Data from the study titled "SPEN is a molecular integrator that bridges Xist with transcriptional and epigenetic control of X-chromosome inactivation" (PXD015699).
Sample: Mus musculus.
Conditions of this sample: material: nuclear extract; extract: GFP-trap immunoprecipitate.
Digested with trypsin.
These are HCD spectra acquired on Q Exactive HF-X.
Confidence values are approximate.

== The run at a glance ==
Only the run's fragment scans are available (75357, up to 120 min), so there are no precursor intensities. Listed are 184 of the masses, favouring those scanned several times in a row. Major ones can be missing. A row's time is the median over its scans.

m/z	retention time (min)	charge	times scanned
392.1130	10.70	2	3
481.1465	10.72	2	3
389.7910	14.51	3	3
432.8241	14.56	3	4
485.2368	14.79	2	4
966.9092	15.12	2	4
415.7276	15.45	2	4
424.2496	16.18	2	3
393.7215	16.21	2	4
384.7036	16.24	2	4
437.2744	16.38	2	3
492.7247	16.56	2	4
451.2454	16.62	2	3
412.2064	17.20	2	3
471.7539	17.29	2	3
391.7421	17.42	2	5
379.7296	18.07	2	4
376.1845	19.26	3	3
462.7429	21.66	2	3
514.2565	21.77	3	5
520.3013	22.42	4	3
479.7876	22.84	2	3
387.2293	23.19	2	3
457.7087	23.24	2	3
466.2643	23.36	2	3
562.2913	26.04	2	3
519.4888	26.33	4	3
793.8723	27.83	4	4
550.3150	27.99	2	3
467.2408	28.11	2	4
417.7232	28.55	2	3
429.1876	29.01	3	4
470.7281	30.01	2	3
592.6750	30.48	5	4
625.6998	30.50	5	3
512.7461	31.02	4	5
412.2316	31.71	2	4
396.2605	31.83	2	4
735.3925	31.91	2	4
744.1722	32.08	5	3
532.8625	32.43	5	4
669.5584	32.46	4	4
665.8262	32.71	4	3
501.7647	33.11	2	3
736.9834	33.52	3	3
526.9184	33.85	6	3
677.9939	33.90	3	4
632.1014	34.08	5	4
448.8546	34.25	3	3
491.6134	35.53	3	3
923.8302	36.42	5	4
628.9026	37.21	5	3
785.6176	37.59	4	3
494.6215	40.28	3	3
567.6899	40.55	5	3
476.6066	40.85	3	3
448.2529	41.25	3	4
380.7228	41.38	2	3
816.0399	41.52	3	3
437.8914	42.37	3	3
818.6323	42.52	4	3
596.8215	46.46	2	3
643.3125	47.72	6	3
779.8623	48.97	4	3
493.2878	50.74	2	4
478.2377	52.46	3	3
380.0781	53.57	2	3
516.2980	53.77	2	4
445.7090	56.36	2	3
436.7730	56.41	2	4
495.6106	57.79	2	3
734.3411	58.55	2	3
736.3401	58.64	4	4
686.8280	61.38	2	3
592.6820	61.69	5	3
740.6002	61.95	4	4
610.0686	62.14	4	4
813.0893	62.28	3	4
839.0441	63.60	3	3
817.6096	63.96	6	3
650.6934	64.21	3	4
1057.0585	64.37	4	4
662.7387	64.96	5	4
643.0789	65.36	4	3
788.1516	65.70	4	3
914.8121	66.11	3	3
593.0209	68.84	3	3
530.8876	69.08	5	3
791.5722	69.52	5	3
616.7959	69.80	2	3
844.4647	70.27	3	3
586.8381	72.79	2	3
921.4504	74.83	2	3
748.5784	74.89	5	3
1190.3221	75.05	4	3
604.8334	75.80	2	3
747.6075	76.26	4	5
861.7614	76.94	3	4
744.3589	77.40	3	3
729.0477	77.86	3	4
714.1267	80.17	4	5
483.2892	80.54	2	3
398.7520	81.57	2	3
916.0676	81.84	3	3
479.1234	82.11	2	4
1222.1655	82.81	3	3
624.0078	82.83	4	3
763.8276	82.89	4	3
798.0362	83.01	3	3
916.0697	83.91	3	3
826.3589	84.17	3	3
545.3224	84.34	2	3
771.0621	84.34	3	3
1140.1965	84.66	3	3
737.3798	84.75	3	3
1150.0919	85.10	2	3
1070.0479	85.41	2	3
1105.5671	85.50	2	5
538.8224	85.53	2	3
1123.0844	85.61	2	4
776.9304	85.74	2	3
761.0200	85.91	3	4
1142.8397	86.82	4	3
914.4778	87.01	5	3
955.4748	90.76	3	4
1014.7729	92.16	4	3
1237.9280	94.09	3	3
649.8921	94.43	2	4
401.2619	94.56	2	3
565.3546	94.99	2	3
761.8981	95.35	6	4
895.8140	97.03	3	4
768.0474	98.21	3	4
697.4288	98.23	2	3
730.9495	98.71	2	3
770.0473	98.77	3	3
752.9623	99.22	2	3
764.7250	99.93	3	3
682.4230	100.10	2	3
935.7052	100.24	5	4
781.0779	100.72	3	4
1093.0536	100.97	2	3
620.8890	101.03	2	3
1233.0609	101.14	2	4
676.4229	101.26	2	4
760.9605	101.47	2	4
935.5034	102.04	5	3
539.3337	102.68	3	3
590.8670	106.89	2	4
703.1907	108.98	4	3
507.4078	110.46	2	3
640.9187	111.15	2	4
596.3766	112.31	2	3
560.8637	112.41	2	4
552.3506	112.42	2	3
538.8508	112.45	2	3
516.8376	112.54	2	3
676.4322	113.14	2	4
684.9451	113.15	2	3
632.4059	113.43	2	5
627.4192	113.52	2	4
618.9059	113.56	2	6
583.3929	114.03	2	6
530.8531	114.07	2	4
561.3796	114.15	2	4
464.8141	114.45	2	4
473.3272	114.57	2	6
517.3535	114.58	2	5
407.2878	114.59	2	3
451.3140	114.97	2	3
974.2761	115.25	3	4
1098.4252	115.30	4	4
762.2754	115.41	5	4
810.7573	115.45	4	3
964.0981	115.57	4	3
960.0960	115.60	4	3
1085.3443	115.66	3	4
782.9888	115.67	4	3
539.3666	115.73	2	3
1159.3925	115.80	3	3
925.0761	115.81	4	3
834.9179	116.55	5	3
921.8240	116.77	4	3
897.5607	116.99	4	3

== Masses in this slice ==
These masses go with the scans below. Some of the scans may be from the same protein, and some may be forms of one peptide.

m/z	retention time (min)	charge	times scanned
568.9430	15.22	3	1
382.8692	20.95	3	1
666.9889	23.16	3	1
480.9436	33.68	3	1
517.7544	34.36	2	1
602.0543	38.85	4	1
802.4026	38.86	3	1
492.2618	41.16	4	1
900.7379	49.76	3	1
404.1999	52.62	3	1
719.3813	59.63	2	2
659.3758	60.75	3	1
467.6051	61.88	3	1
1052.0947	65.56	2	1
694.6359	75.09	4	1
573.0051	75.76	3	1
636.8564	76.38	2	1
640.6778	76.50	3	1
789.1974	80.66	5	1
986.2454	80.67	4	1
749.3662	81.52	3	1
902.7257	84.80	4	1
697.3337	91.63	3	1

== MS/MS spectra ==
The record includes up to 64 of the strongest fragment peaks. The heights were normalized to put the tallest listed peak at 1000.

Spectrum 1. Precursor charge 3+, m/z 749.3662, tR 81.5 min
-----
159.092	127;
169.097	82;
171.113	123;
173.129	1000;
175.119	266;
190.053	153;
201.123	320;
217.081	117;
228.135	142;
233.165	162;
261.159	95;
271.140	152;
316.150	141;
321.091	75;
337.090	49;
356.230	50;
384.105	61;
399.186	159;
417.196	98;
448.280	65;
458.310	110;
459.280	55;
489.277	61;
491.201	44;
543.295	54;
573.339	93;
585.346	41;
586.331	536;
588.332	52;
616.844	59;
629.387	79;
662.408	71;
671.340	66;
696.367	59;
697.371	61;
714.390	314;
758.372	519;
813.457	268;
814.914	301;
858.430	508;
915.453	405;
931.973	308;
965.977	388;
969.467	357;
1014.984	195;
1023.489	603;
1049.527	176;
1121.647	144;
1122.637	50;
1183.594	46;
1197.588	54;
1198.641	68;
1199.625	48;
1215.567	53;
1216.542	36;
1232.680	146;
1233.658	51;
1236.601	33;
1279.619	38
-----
What it could be:
  SLDTNSLSSQFMAYIEQRR: near certain
Explained peaks:
173.129 → a2
1023.489 → y17^2+
758.372 → y12^2+
858.430 → y14^2+
915.453 → y15^2+
965.977 → y16^2+
201.123 → b2
814.914 → y13^2+
175.119 → y1
1014.984 → y17-NH3^2+
1049.527 → y8-NH3
399.186 → b4-H2O
316.150 → b3
217.081 → int DT
417.196 → b4
671.340 → y10^2+
459.280 → y3

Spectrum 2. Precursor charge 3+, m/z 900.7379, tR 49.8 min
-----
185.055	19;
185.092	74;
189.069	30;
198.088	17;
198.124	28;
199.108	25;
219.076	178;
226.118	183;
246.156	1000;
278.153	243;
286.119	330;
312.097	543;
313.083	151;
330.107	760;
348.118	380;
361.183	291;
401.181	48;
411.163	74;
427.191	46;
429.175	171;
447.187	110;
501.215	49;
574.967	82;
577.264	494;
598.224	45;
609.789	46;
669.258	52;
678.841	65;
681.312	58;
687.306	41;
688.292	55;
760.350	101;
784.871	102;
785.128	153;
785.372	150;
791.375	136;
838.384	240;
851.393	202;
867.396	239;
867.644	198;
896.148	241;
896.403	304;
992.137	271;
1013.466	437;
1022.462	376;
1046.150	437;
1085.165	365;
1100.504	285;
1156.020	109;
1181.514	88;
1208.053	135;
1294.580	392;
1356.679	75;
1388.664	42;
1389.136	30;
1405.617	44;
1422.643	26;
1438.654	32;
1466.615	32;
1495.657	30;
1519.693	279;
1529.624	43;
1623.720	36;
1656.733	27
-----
What it could be:
  MGPSQNAMVQHPQPTPMYQPSDMK: very likely
Explained peaks:
577.264 → y5
1294.580 → y11
286.119 → b3
1100.504 → y19^2+
1519.693 → y13
278.153 → y2
851.393 → b16^2+
1208.053 → y21^2+
1156.020 → y20-NH3^2+
760.350 → y13^2+
1181.514 → b11
688.292 → y6-NH3
669.258 → b7-NH3
501.215 → b5
401.181 → int SQNA
427.191 → int PSQN
598.224 → b6-NH3
1405.617 → y12-NH3
687.306 → y6-H2O
189.069 → b2
1656.733 → y14
1422.643 → y12

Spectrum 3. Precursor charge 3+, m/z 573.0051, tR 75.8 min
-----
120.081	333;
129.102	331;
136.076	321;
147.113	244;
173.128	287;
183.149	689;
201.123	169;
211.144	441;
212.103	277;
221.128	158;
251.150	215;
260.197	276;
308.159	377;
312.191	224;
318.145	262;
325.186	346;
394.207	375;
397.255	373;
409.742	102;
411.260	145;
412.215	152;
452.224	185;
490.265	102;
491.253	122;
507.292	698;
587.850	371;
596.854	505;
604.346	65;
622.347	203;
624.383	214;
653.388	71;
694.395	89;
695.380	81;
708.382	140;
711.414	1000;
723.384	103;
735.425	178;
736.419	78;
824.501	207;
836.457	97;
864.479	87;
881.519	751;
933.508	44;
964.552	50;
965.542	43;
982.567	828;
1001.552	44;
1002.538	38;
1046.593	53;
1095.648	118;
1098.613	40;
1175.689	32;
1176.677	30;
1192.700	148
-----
What it could be:
  NPLSLPLTGLSNLHLK: near certain
Explained peaks:
711.414 → y6
982.567 → y9
881.519 → y8
507.292 → b5-H2O
183.149 → int PL-CO
596.854 → y11^2+
211.144 → int PL
308.159 → b3-NH3
394.207 → b4-H2O
397.255 → y3
587.850 → y11-H2O^2+
325.186 → b3
129.102 → y1-H2O
173.128 → int LS-CO
212.103 → b2
260.197 → y2
147.113 → y1
312.191 → int PLT
251.150 → int LH
624.383 → y5
824.501 → y7
622.347 → b6
452.224 → int SNLH
201.123 → int LS
412.215 → b4
1192.700 → y11
411.260 → int PLSL
1095.648 → y10
694.395 → y6-NH3
604.346 → b6-H2O
964.552 → y9-H2O
965.542 → y9-NH3
1175.689 → y11-NH3

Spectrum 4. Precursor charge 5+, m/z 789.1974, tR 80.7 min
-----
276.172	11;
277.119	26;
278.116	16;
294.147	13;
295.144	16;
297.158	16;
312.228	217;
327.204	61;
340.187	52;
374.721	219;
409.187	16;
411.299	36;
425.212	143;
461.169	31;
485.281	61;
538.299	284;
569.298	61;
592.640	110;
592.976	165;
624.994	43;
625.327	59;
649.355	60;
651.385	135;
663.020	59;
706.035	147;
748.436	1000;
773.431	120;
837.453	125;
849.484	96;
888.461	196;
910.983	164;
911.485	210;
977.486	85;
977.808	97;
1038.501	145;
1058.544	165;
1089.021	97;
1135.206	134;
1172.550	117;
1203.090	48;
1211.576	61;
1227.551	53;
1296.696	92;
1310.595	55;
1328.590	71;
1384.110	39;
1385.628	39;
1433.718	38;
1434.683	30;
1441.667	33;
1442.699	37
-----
What it could be:
  VLVVQSFDMFKDKDLTGPMNENHGLNYTPLLYSR: very likely
Explained peaks:
748.436 → y6
538.299 → y4
374.721 → y6^2+
312.228 → b3
1038.501 → y18^2+
425.212 → y3
651.385 → y5
1135.206 → y29^3+
1089.021 → y19^2+
849.484 → y7
1296.696 → y11
977.486 → b26^3+
327.204 → int VVQ
1203.090 → y21^2+
411.299 → b4
276.172 → int FK

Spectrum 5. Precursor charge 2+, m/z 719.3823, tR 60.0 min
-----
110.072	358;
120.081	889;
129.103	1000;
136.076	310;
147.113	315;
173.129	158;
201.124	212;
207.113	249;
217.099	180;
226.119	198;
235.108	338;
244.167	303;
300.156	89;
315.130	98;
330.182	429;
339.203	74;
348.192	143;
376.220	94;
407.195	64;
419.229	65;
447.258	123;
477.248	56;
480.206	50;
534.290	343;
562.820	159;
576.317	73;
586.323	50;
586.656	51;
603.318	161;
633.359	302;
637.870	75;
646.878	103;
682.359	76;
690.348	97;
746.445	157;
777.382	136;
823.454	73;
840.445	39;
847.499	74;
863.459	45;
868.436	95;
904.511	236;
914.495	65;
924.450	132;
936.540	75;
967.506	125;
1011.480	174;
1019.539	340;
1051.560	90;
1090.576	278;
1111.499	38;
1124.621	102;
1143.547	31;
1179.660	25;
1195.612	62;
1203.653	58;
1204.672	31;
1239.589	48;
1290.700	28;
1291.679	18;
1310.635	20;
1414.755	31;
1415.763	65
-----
What it could be:
  FSLADGTIVSAQTK: near certain
Explained peaks:
129.103 → y1-H2O
120.081 → imm(F)
330.182 → b3-H2O
534.290 → y5
1019.539 → y10
235.108 → b2
147.113 → y1
633.359 → y6
1090.576 → y11
207.113 → a2
904.511 → y9
201.124 → int SL
217.099 → b2-H2O
173.129 → int SL-CO
746.445 → y7
348.192 → b3
447.258 → y4
376.220 → y3
300.156 → int LAD
419.229 → b4
1203.653 → y12
1290.700 → y13
Likely interfering peptide: QADLSFSSPVEMK (2+), giving b3 315.130, y3 407.195, y5 603.318, y6 690.348, y7 777.382, y8 924.450, y9 1011.480, y11 1239.589, y12 1310.635

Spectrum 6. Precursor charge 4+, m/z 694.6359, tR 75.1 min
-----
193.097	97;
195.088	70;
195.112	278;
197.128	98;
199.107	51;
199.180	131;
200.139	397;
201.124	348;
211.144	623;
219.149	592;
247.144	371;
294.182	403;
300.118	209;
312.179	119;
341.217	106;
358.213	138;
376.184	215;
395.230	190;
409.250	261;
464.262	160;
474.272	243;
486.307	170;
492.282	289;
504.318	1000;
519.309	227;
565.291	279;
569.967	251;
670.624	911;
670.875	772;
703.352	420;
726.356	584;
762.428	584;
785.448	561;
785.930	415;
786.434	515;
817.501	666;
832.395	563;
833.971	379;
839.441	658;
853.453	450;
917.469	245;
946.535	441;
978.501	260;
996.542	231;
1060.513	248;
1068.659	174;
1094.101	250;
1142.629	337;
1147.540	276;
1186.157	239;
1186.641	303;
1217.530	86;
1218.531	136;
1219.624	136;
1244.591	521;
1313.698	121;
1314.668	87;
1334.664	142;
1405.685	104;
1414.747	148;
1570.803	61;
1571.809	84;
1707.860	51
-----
What it could be:
  PPPLSPPVLGLHGVTFGYEGQKPLFK: near certain
Explained peaks:
504.318 → y4
817.501 → y7
785.448 → b8
786.434 → y14^2+ isotope
946.535 → y8
785.930 → y14^2+
294.182 → y2
833.971 → b17^2+
1142.629 → y21^2+
492.282 → b5
195.112 → b2
409.250 → y7^2+
569.967 → y15^3+
1094.101 → y20^2+
474.272 → b5-H2O
1186.157 → y22^2+
395.230 → int PPLS
1068.659 → b11
486.307 → y4-H2O
1414.747 → y12
358.213 → int PLF
1313.698 → y11
1571.809 → y14 isotope
1570.803 → y14
1707.860 → y15

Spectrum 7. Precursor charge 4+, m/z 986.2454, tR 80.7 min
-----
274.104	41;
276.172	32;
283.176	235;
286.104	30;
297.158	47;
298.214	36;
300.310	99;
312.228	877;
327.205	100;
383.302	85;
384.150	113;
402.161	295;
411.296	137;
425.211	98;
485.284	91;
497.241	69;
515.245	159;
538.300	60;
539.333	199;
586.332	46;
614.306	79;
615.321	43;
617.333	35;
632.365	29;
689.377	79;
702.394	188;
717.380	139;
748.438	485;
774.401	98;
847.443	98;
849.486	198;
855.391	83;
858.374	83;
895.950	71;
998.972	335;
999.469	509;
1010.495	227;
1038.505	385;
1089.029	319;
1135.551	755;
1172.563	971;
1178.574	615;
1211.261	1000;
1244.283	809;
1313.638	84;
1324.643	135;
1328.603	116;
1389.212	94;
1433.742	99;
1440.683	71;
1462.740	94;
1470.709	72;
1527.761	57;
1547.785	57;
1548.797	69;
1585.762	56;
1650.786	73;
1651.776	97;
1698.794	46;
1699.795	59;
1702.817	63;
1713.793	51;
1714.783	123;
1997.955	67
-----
The same neutral mass as scan 4, at another charge and at about the same time. Shared peaks include scan 4's b3, b4, y3, y4, y6, y7, y18^2+ and y19^2+.
What it could be:
  VLVVQSFDMFKDKDLTGPMNENHGLNYTPLLYSR: very likely
Explained peaks:
312.228 → b3
1135.551 → b30^3+
748.438 → y6
1038.505 → y18^2+
1089.029 → y19^2+
849.486 → y7
717.380 → y12^2+
411.296 → b4
1324.643 → y23^2+
327.205 → int VVQ
1433.742 → y12
425.211 → y3
774.401 → y13^2+
383.302 → a4
895.950 → y15^2+
1548.797 → y13 isotope
1702.817 → b30^2+
538.300 → y4
1527.761 → y26^2+
1547.785 → y13
Likely interfering peptide: SGDAAIVDMVPGKPM(ox)CVESFSDYPPLGR (3+), giving b5 402.161, b6 515.245, y5 539.333, y6 702.394

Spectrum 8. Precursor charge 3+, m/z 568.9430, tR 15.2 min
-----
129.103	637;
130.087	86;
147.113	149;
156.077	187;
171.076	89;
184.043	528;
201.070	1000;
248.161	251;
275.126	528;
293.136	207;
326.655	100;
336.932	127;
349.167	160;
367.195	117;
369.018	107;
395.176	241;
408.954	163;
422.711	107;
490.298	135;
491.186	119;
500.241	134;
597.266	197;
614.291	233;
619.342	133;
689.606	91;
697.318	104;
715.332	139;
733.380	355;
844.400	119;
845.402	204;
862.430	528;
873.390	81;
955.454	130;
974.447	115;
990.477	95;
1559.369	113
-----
What it could be:
  KQENNTQENENKTK: near certain
Explained peaks:
129.103 → y1-H2O
862.430 → y7
733.380 → y6
248.161 → y2
614.291 → b5
845.402 → y7-NH3
597.266 → b5-NH3
349.167 → b6-H2O^2+
147.113 → y1
715.332 → b6
490.298 → y4
500.241 → b4
619.342 → y5
844.400 → y7-H2O
367.195 → y6^2+
422.711 → y7-H2O^2+
697.318 → b6-H2O
990.477 → y8
130.087 → y1-NH3

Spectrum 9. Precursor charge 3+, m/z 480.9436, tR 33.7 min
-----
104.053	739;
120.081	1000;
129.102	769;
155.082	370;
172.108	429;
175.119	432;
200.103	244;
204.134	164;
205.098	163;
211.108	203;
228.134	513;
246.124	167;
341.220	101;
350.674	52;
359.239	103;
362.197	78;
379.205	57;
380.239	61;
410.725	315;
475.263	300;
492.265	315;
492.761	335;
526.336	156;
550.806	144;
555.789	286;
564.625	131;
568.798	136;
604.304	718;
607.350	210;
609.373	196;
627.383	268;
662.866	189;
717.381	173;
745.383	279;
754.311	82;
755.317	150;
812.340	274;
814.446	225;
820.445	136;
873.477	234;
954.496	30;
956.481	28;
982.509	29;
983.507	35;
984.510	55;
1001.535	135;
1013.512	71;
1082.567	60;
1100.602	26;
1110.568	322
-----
What it could be:
  VQLVQKEQELAR: near certain
Explained peaks:
228.134 → b2
175.119 → y1
492.761 → y8-NH3^2+
492.265 → y8-H2O^2+
475.263 → precursor-NH3^3+
745.383 → y6
873.477 → y7
607.350 → y10^2+
211.108 → b2-NH3
662.866 → y11-NH3^2+
550.806 → y9^2+
1001.535 → y8
359.239 → y3
341.220 → b3
984.510 → y8-NH3
1100.602 → y9

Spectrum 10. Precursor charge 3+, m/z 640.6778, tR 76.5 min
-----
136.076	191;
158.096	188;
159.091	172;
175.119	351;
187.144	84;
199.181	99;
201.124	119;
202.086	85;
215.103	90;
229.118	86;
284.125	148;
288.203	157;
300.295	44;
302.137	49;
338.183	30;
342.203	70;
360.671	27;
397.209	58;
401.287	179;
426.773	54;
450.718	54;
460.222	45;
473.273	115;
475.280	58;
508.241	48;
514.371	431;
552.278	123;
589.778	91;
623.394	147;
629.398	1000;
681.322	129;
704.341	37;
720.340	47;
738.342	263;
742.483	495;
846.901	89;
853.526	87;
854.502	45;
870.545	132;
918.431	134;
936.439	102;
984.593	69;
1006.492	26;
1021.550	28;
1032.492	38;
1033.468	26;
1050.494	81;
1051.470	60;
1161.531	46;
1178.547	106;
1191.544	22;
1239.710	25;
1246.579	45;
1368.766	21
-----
What it could be:
  (ac)-ATSLHEGPTNQLDLLIR: near certain
Explained peaks:
629.398 → y5
742.483 → y6
514.371 → y4
175.119 → y1
738.342 → b7
401.287 → y3
288.203 → y2
284.125 → b3-H2O
918.431 → b9-H2O
870.545 → y7
681.322 → b6
552.278 → b5
201.124 → int SL
1178.547 → b11
936.439 → b9
589.778 → b11^2+
215.103 → b2
853.526 → y7-NH3
229.118 → int LD
1050.494 → b10
342.203 → int LDL
984.593 → y8
397.209 → b4-H2O
426.773 → y7-H2O^2+
302.137 → b3
720.340 → b7-H2O
1161.531 → b11-NH3
338.183 → int SLH
360.671 → b7-H2O^2+
1033.468 → b10-NH3
1239.710 → y11
1368.766 → y12

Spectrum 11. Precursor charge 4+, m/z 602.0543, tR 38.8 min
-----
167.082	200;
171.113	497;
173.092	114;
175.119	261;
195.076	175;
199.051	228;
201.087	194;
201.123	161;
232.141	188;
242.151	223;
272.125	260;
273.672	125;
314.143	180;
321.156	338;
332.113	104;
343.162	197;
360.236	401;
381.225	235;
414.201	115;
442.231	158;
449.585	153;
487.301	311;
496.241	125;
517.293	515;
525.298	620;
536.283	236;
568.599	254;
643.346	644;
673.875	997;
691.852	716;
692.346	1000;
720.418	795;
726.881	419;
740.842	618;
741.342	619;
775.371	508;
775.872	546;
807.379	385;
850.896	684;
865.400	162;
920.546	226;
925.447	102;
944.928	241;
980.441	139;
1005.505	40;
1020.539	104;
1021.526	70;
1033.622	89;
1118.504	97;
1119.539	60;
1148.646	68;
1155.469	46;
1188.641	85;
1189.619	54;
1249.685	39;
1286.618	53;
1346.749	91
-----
What it could be:
  VAAAEASTDDQPTDLSLPKNPHK: very likely
Explained peaks:
673.875 → y12^2+
720.418 → y6
171.113 → b2
272.125 → int AAE
381.225 → y3
920.546 → y8
242.151 → b3
343.162 → int AAAE
442.231 → b5
449.585 → y12^3+
1346.749 → y12
1033.622 → y9
1148.646 → y10
1249.685 → y11

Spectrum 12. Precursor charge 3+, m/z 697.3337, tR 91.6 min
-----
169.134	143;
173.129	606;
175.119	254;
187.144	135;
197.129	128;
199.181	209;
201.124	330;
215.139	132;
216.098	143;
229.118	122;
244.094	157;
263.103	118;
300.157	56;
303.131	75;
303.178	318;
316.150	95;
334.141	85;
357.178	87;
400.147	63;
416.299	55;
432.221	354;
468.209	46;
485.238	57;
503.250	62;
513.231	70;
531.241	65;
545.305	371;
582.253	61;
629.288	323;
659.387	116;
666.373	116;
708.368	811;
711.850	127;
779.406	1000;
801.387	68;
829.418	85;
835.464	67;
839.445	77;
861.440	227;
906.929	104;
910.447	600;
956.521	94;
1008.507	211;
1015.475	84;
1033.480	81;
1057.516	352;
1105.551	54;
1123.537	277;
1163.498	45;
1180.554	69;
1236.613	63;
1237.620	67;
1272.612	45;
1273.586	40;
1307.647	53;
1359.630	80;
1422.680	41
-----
Compared with scan 1, the neutral mass is about 156.10 Da lighter. The peaks in common include that scan's b2, b3 and y1. Shifted by that mass: that scan's y3 to 303.178 (y2 here).
What it could be:
  SLDTNSLSSQFMAYIEQR: near certain
Explained peaks:
779.406 → y6
708.368 → y5
173.129 → a2
910.447 → y7
545.305 → y4
432.221 → y3
1057.516 → y8
201.124 → b2
303.178 → y2
175.119 → y1
216.098 → int TN
229.118 → int LD
316.150 → b3
1015.475 → b10-H2O
1033.480 → b10
1359.630 → y11
303.131 → int TNS
513.231 → b5-H2O
1180.554 → b11
531.241 → b5
503.250 → a5
1272.612 → y10

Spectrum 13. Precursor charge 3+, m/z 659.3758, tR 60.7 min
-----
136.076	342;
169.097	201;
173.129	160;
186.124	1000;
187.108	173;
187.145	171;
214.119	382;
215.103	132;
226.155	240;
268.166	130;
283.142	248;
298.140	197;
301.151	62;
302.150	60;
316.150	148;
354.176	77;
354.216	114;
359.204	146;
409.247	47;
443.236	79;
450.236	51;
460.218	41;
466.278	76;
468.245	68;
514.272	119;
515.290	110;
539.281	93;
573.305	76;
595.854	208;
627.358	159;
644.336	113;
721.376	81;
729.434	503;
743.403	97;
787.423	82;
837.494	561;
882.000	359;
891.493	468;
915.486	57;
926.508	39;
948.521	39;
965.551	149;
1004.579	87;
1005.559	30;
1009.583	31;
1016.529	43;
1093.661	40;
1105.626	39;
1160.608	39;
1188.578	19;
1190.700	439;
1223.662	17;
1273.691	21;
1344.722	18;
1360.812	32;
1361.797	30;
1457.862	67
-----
What it could be:
  NVSAFPGLPKQPILAGNPR: near certain
Explained peaks:
186.124 → a2
837.494 → y8
729.434 → y14^2+
1190.700 → y11
214.119 → b2
882.000 → y17^2+
283.142 → b3-H2O
226.155 → int PK
595.854 → y11^2+
169.097 → int VS-H2O
187.108 → int VS
627.358 → y6
965.551 → y9
268.166 → int PGL
514.272 → y5
354.216 → int PKQ
443.236 → y4
354.176 → b4-H2O
1457.862 → y14
301.151 → b3
302.150 → int FPG
948.521 → y9-NH3
1360.812 → y13

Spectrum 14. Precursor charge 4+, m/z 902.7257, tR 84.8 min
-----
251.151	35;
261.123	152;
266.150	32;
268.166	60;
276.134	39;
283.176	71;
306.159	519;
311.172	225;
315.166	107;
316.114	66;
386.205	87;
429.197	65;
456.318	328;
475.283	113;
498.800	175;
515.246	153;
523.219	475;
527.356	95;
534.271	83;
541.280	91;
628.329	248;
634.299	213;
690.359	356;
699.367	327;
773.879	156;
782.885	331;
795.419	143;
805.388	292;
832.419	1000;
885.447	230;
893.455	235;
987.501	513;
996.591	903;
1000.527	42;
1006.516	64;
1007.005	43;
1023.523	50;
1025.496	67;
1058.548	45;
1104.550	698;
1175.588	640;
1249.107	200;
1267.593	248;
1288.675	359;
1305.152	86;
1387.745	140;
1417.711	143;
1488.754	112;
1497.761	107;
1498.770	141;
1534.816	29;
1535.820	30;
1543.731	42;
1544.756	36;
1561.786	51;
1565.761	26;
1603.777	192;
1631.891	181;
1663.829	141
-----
What it could be: no peptide assigned
Some peaks fit a peptide that may have been co-isolated: AKDAELAWIDGVLDMR (2+), giving y2 306.159, b3 315.166, b4 386.205, b5 515.246, y4 534.271, b6 628.329, y6 690.359, b7 699.367, y7 805.388, b8 885.447, y9 1104.550, y10 1175.588, y11 1288.675, y12 1417.711, y13 1488.754, b14 1497.761, y14 1603.777

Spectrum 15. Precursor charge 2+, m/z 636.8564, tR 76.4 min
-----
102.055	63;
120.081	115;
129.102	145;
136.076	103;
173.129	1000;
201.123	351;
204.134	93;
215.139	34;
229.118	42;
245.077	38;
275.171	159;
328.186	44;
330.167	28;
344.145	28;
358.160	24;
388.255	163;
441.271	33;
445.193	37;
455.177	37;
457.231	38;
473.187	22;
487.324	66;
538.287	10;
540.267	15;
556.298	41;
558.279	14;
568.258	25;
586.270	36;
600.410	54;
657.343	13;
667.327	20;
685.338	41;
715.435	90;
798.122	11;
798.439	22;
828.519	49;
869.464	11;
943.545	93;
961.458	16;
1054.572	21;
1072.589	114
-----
What it could be:
  SLEDLDLVIAGK: near certain
Explained peaks:
173.129 → a2
201.123 → b2
388.255 → y4
275.171 → y3
129.102 → y1-H2O
1072.589 → y10
204.134 → y2
943.545 → y9
715.435 → y7
487.324 → y5
102.055 → imm(E)
600.410 → y6
828.519 → y8
328.186 → int DLV
229.118 → int DL
457.231 → int DLDL
245.077 → int ED
445.193 → b4
441.271 → int LDLV
330.167 → b3
344.145 → int DLD
358.160 → int LED
473.187 → int EDLD
1054.572 → y10-H2O
540.267 → b5-H2O
558.279 → b5

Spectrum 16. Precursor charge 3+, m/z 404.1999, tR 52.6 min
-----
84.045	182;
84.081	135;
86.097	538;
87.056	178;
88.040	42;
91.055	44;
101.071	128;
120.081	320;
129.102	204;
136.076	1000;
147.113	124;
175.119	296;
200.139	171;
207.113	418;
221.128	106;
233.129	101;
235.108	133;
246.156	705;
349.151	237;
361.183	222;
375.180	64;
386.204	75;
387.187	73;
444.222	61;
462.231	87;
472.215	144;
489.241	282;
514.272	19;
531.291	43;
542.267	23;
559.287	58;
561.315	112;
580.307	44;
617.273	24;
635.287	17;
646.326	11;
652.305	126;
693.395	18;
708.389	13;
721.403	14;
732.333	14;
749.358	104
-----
What it could be:
  SFNLPYQDAR: near certain
Explained peaks:
136.076 → imm(Y)
246.156 → y2
86.097 → imm(L/I)
207.113 → a2
120.081 → imm(F)
175.119 → y1
489.241 → y4
349.151 → b3
361.183 → y3
84.045 → imm(Q-NH3)
87.056 → imm(N)
472.215 → y4-NH3
235.108 → b2
101.071 → imm(Q)
652.305 → y5
749.358 → y6
462.231 → b4
375.180 → y6^2+
444.222 → b4-H2O
559.287 → b5
531.291 → a5
88.040 → imm(D)
732.333 → y6-NH3

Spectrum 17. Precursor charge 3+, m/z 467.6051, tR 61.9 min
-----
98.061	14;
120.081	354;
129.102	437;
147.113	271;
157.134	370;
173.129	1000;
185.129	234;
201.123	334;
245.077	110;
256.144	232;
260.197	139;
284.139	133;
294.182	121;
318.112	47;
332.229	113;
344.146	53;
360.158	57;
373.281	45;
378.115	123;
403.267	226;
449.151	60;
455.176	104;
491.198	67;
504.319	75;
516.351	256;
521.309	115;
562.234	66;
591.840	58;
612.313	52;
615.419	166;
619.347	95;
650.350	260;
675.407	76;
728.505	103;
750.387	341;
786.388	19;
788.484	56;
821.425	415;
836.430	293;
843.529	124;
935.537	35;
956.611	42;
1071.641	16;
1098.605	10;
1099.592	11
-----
Compared with scan 15, the neutral mass is about 128.10 Da heavier. Recurring here: scan 15's b2. Moved by the same mass: that scan's y2 to 332.229 (y3 here), y3 to 403.267 (y4 here), y4 to 516.351 (y5 here), y5 to 615.419 (y6 here), y6 to 728.505 (y7 here).
What it could be:
  SLEDLDLVIAGKK: near certain
Explained peaks:
173.129 → a2
129.102 → y1-H2O
201.123 → b2
147.113 → y1
516.351 → y5
403.267 → y4
615.419 → y6
843.529 → y8
332.229 → y3
728.505 → y7
591.840 → y11-H2O^2+
344.146 → int DLD
956.611 → y9
786.388 → b7
1071.641 → y10
Likely interfering peptide: IAMDMILK (2+), giving b2 185.129, y2 260.197, y3 373.281, y4 504.319, b5 562.234, y5 619.347, y6 750.387, y7 821.425

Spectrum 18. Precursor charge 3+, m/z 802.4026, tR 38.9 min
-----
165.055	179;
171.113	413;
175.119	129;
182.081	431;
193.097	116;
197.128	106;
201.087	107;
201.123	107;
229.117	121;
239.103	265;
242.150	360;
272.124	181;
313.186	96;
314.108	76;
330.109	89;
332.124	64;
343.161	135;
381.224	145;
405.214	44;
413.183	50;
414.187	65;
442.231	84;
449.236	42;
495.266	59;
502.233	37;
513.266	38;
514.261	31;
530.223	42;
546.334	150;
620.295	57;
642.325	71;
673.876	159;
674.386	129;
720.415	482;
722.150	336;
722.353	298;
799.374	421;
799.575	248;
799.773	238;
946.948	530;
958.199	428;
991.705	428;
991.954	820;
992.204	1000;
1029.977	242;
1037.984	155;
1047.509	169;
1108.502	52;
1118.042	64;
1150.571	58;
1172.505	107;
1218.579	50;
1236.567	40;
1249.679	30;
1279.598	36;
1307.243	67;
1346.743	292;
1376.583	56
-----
Same neutral mass as scan 11, in a different charge state and at about the same time. Recurring here: scan 11's b2, b3, b5, y3, y6, y11, y12 and y12^2+.
What it could be:
  VAAAEASTDDQPTDLSLPKNPHK: very likely
Explained peaks:
720.415 → y6
171.113 → b2
242.150 → b3
1346.743 → y12
272.124 → int AAE
673.876 → y12^2+
381.224 → y3
343.161 → int AAAE
313.186 → b4
442.231 → b5
1118.042 → y21^2+
495.266 → y4
513.266 → b6
1249.679 → y11

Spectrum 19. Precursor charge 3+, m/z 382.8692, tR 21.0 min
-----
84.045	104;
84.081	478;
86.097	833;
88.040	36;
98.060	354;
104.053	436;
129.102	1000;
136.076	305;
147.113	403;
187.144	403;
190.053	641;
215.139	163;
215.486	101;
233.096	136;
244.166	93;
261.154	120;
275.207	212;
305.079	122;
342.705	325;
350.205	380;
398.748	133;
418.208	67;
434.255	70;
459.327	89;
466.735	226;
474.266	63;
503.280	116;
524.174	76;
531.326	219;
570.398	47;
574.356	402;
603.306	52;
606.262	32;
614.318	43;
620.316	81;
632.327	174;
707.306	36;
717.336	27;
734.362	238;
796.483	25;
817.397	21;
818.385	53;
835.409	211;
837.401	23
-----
What it could be:
  LTPTNGEMRK: near certain
Explained peaks:
129.102 → y1-H2O
86.097 → imm(L/I)
84.081 → imm(K-NH3)
104.053 → imm(M)
147.113 → y1
187.144 → a2
734.362 → y6
466.735 → y8^2+
835.409 → y7
215.139 → b2
84.045 → imm(E-H2O)
620.316 → y5
434.255 → y3
418.208 → y7^2+
818.385 → y7-NH3
717.336 → y6-NH3
817.397 → y7-H2O

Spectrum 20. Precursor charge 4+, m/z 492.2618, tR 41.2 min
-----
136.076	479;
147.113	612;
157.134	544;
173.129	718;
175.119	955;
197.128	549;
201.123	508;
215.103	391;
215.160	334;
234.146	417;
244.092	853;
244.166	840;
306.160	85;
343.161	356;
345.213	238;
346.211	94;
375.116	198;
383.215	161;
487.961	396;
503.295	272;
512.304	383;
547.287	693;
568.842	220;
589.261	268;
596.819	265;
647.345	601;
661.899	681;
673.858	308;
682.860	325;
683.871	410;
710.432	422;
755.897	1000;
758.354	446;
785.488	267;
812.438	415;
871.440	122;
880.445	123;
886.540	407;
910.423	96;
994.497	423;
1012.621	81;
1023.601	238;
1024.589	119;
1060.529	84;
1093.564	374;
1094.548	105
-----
What it could be:
  VDQLGSDDIHTALKQTPK: near certain
Explained peaks:
755.897 → y14^2+
244.166 → y2
147.113 → y1
812.438 → y15^2+
683.871 → y12^2+
886.540 → y8
215.103 → b2
512.304 → y9^2+
343.161 → b3
503.295 → y9-H2O^2+
785.488 → y7
345.213 → y3
1023.601 → y9
568.842 → y10^2+
375.116 → int GSDD

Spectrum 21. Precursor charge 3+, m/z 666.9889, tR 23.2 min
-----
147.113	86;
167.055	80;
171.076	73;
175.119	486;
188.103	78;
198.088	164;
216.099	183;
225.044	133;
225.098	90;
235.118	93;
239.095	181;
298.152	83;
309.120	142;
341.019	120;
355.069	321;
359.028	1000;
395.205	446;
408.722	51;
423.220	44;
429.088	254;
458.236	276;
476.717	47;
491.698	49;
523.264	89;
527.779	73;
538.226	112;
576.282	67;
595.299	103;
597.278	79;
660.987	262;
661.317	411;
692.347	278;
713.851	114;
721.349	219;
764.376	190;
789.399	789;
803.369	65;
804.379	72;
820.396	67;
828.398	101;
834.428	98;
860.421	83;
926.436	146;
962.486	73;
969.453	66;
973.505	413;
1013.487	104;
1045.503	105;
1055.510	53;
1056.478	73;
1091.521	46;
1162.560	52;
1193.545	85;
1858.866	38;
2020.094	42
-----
What it could be:
  QSQQTLYHSHPPHPADR: near certain
Explained peaks:
789.399 → y7
175.119 → y1
395.205 → y7^2+
661.317 → precursor-NH3^3+
692.347 → y6
458.236 → y4
660.987 → precursor-H2O^3+
764.376 → y13^2+
216.099 → b2
198.088 → b2-H2O
713.851 → y12^2+
1013.487 → y9
595.299 → y5
828.398 → y14^2+
235.118 → int HP
225.098 → int HS
1193.545 → b10-NH3
298.152 → y5^2+
597.278 → b10-NH3^2+
188.103 → a2
1056.478 → b9-NH3
969.453 → b8-NH3

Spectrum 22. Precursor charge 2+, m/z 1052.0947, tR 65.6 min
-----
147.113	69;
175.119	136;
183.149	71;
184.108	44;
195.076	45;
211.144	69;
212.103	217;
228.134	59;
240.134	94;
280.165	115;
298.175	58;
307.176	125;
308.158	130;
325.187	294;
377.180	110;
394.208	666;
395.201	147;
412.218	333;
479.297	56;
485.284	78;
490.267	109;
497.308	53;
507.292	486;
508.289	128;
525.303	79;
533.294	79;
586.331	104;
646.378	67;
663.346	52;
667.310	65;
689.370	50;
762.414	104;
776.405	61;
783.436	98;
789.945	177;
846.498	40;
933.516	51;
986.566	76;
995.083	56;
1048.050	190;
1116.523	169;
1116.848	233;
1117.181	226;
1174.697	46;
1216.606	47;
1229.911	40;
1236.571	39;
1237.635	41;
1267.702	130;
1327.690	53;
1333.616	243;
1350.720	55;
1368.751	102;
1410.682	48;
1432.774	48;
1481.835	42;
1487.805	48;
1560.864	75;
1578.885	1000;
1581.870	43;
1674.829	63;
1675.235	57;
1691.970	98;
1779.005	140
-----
Against scan 3, the neutral mass is about 386.18 Da heavier. The peaks in common include that scan's b2, b3, b4 and y1. Moved by the same mass: that scan's y2 to 646.378 (y5 here), y3 to 783.436 (y6 here), y8 to 1267.702 (y11 here), y9 to 1368.751 (y12 here), y10 to 1481.835 (y13 here).
What it could be:
  NPLSLPLTGLSNLHLKEEK: near certain
Explained peaks:
1578.885 → y14
394.208 → b4-H2O
507.292 → b5-H2O
412.218 → b4
325.187 → b3
212.103 → b2
789.945 → y14^2+
1779.005 → y16
1267.702 → y11
308.158 → b3-NH3
508.289 → int HLKE
307.176 → b3-H2O
280.165 → int PLS-H2O
1368.751 → y12
783.436 → y6
1691.970 → y15
533.294 → y4
525.303 → b5
986.566 → y18-NH3^2+
1560.864 → y14-H2O
183.149 → int PL-CO
211.144 → int PL
147.113 → y1
646.378 → y5
228.134 → int NL
298.175 → int PLS
497.308 → a5
195.076 → b2-NH3
184.108 → a2
1481.835 → y13

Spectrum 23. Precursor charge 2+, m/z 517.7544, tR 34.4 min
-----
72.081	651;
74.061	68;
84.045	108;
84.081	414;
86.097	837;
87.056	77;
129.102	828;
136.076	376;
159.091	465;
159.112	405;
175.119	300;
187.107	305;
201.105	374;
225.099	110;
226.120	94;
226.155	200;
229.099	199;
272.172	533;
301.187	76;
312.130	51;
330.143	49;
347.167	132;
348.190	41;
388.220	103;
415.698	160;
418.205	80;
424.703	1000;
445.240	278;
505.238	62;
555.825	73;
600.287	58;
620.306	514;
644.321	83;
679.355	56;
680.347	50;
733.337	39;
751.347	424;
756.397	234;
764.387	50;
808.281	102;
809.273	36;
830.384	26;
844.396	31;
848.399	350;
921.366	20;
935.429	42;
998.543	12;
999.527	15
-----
What it could be:
  VSPMTMSGPK: near certain
Explained peaks:
424.703 → y8^2+
129.102 → y1-H2O
72.081 → imm(V)
620.306 → y6
751.347 → y7
84.081 → imm(K-NH3)
159.112 → a2
848.399 → y8
187.107 → b2
226.155 → y2-H2O
415.698 → y8-H2O^2+
388.220 → y4
301.187 → y3
74.061 → imm(T)
935.429 → y9
733.337 → y7-H2O
830.384 → y8-H2O

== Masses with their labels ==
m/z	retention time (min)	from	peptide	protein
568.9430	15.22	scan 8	KQENNTQENENKTK	Arid5b
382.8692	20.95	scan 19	LTPTNGEMRK	Abcf1
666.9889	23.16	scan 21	QSQQTLYHSHPPHPADR	Kazn
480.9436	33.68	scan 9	VQLVQKEQELAR	Kazn
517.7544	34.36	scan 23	VSPMTMSGPK	Arid5b
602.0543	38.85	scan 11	VAAAEASTDDQPTDLSLPKNPHK	Arid5b
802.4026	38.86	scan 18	VAAAEASTDDQPTDLSLPKNPHK	Arid5b
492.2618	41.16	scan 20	VDQLGSDDIHTALKQTPK	Arid5b
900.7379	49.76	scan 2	MGPSQNAMVQHPQPTPMYQPSDMK	Ncoa3
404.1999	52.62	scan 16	SFNLPYQDAR	Abcf1
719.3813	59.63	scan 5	FSLADGTIVSAQTK	Ncoa3
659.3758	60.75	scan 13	NVSAFPGLPKQPILAGNPR	Ncoa3
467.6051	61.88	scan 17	SLEDLDLVIAGKK	Arid5b
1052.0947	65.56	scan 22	NPLSLPLTGLSNLHLKEEK	Ddx19b
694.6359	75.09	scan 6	PPPLSPPVLGLHGVTFGYEGQKPLFK	Abcf1
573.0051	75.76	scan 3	NPLSLPLTGLSNLHLK	Ddx19b
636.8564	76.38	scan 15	SLEDLDLVIAGK	Arid5b
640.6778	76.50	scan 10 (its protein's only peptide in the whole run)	(ac)-ATSLHEGPTNQLDLLIR	Elf2 (or a close relative) (rests on one peptide)
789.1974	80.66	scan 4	VLVVQSFDMFKDKDLTGPMNENHGLNYTPLLYSR	Arid5b
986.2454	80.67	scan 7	VLVVQSFDMFKDKDLTGPMNENHGLNYTPLLYSR	Arid5b
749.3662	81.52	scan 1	SLDTNSLSSQFMAYIEQRR	Lrch3
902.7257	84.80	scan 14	unlabelled	-
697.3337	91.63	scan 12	SLDTNSLSSQFMAYIEQR	Lrch3

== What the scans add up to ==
- Scans 1 and 12: 2 peptides of DISP complex protein LRCH3 (Lrch3, Q8BVU0). These scans cover residues 395-413 of its 778 residues.
- Scans 2, 5 and 13: 3 peptides of Nuclear receptor coactivator 3 (Ncoa3, O09000). These scans cover residues 333-346, 862-880 and 1314-1337 of its 1398 residues.
- Scans 3 and 22: 2 peptides of RNA helicase (Ddx19b, Q8BZY3). These scans cover residues 26-44 of its 494 residues.
- Scans 4, 7, 8, 11, 15, 17, 18, 20 and 23: 7 peptides of AT-rich interactive domain-containing protein 5B (Arid5b, Q8BM75). These scans cover residues 425-438, 630-681, 894-916, 957-966 and 1015-1027 of its 1188 residues.
- Scans 6, 16 and 19: 3 peptides of ATP-binding cassette sub-family F member 1 (Abcf1, Q6P542). These scans cover residues 609-634, 667-676 and 706-715 of its 837 residues.
- Scans 9 and 21: 2 peptides of Kazrin (Kazn, Q69ZS8). These scans cover residues 127-138 and 293-309 of its 779 residues.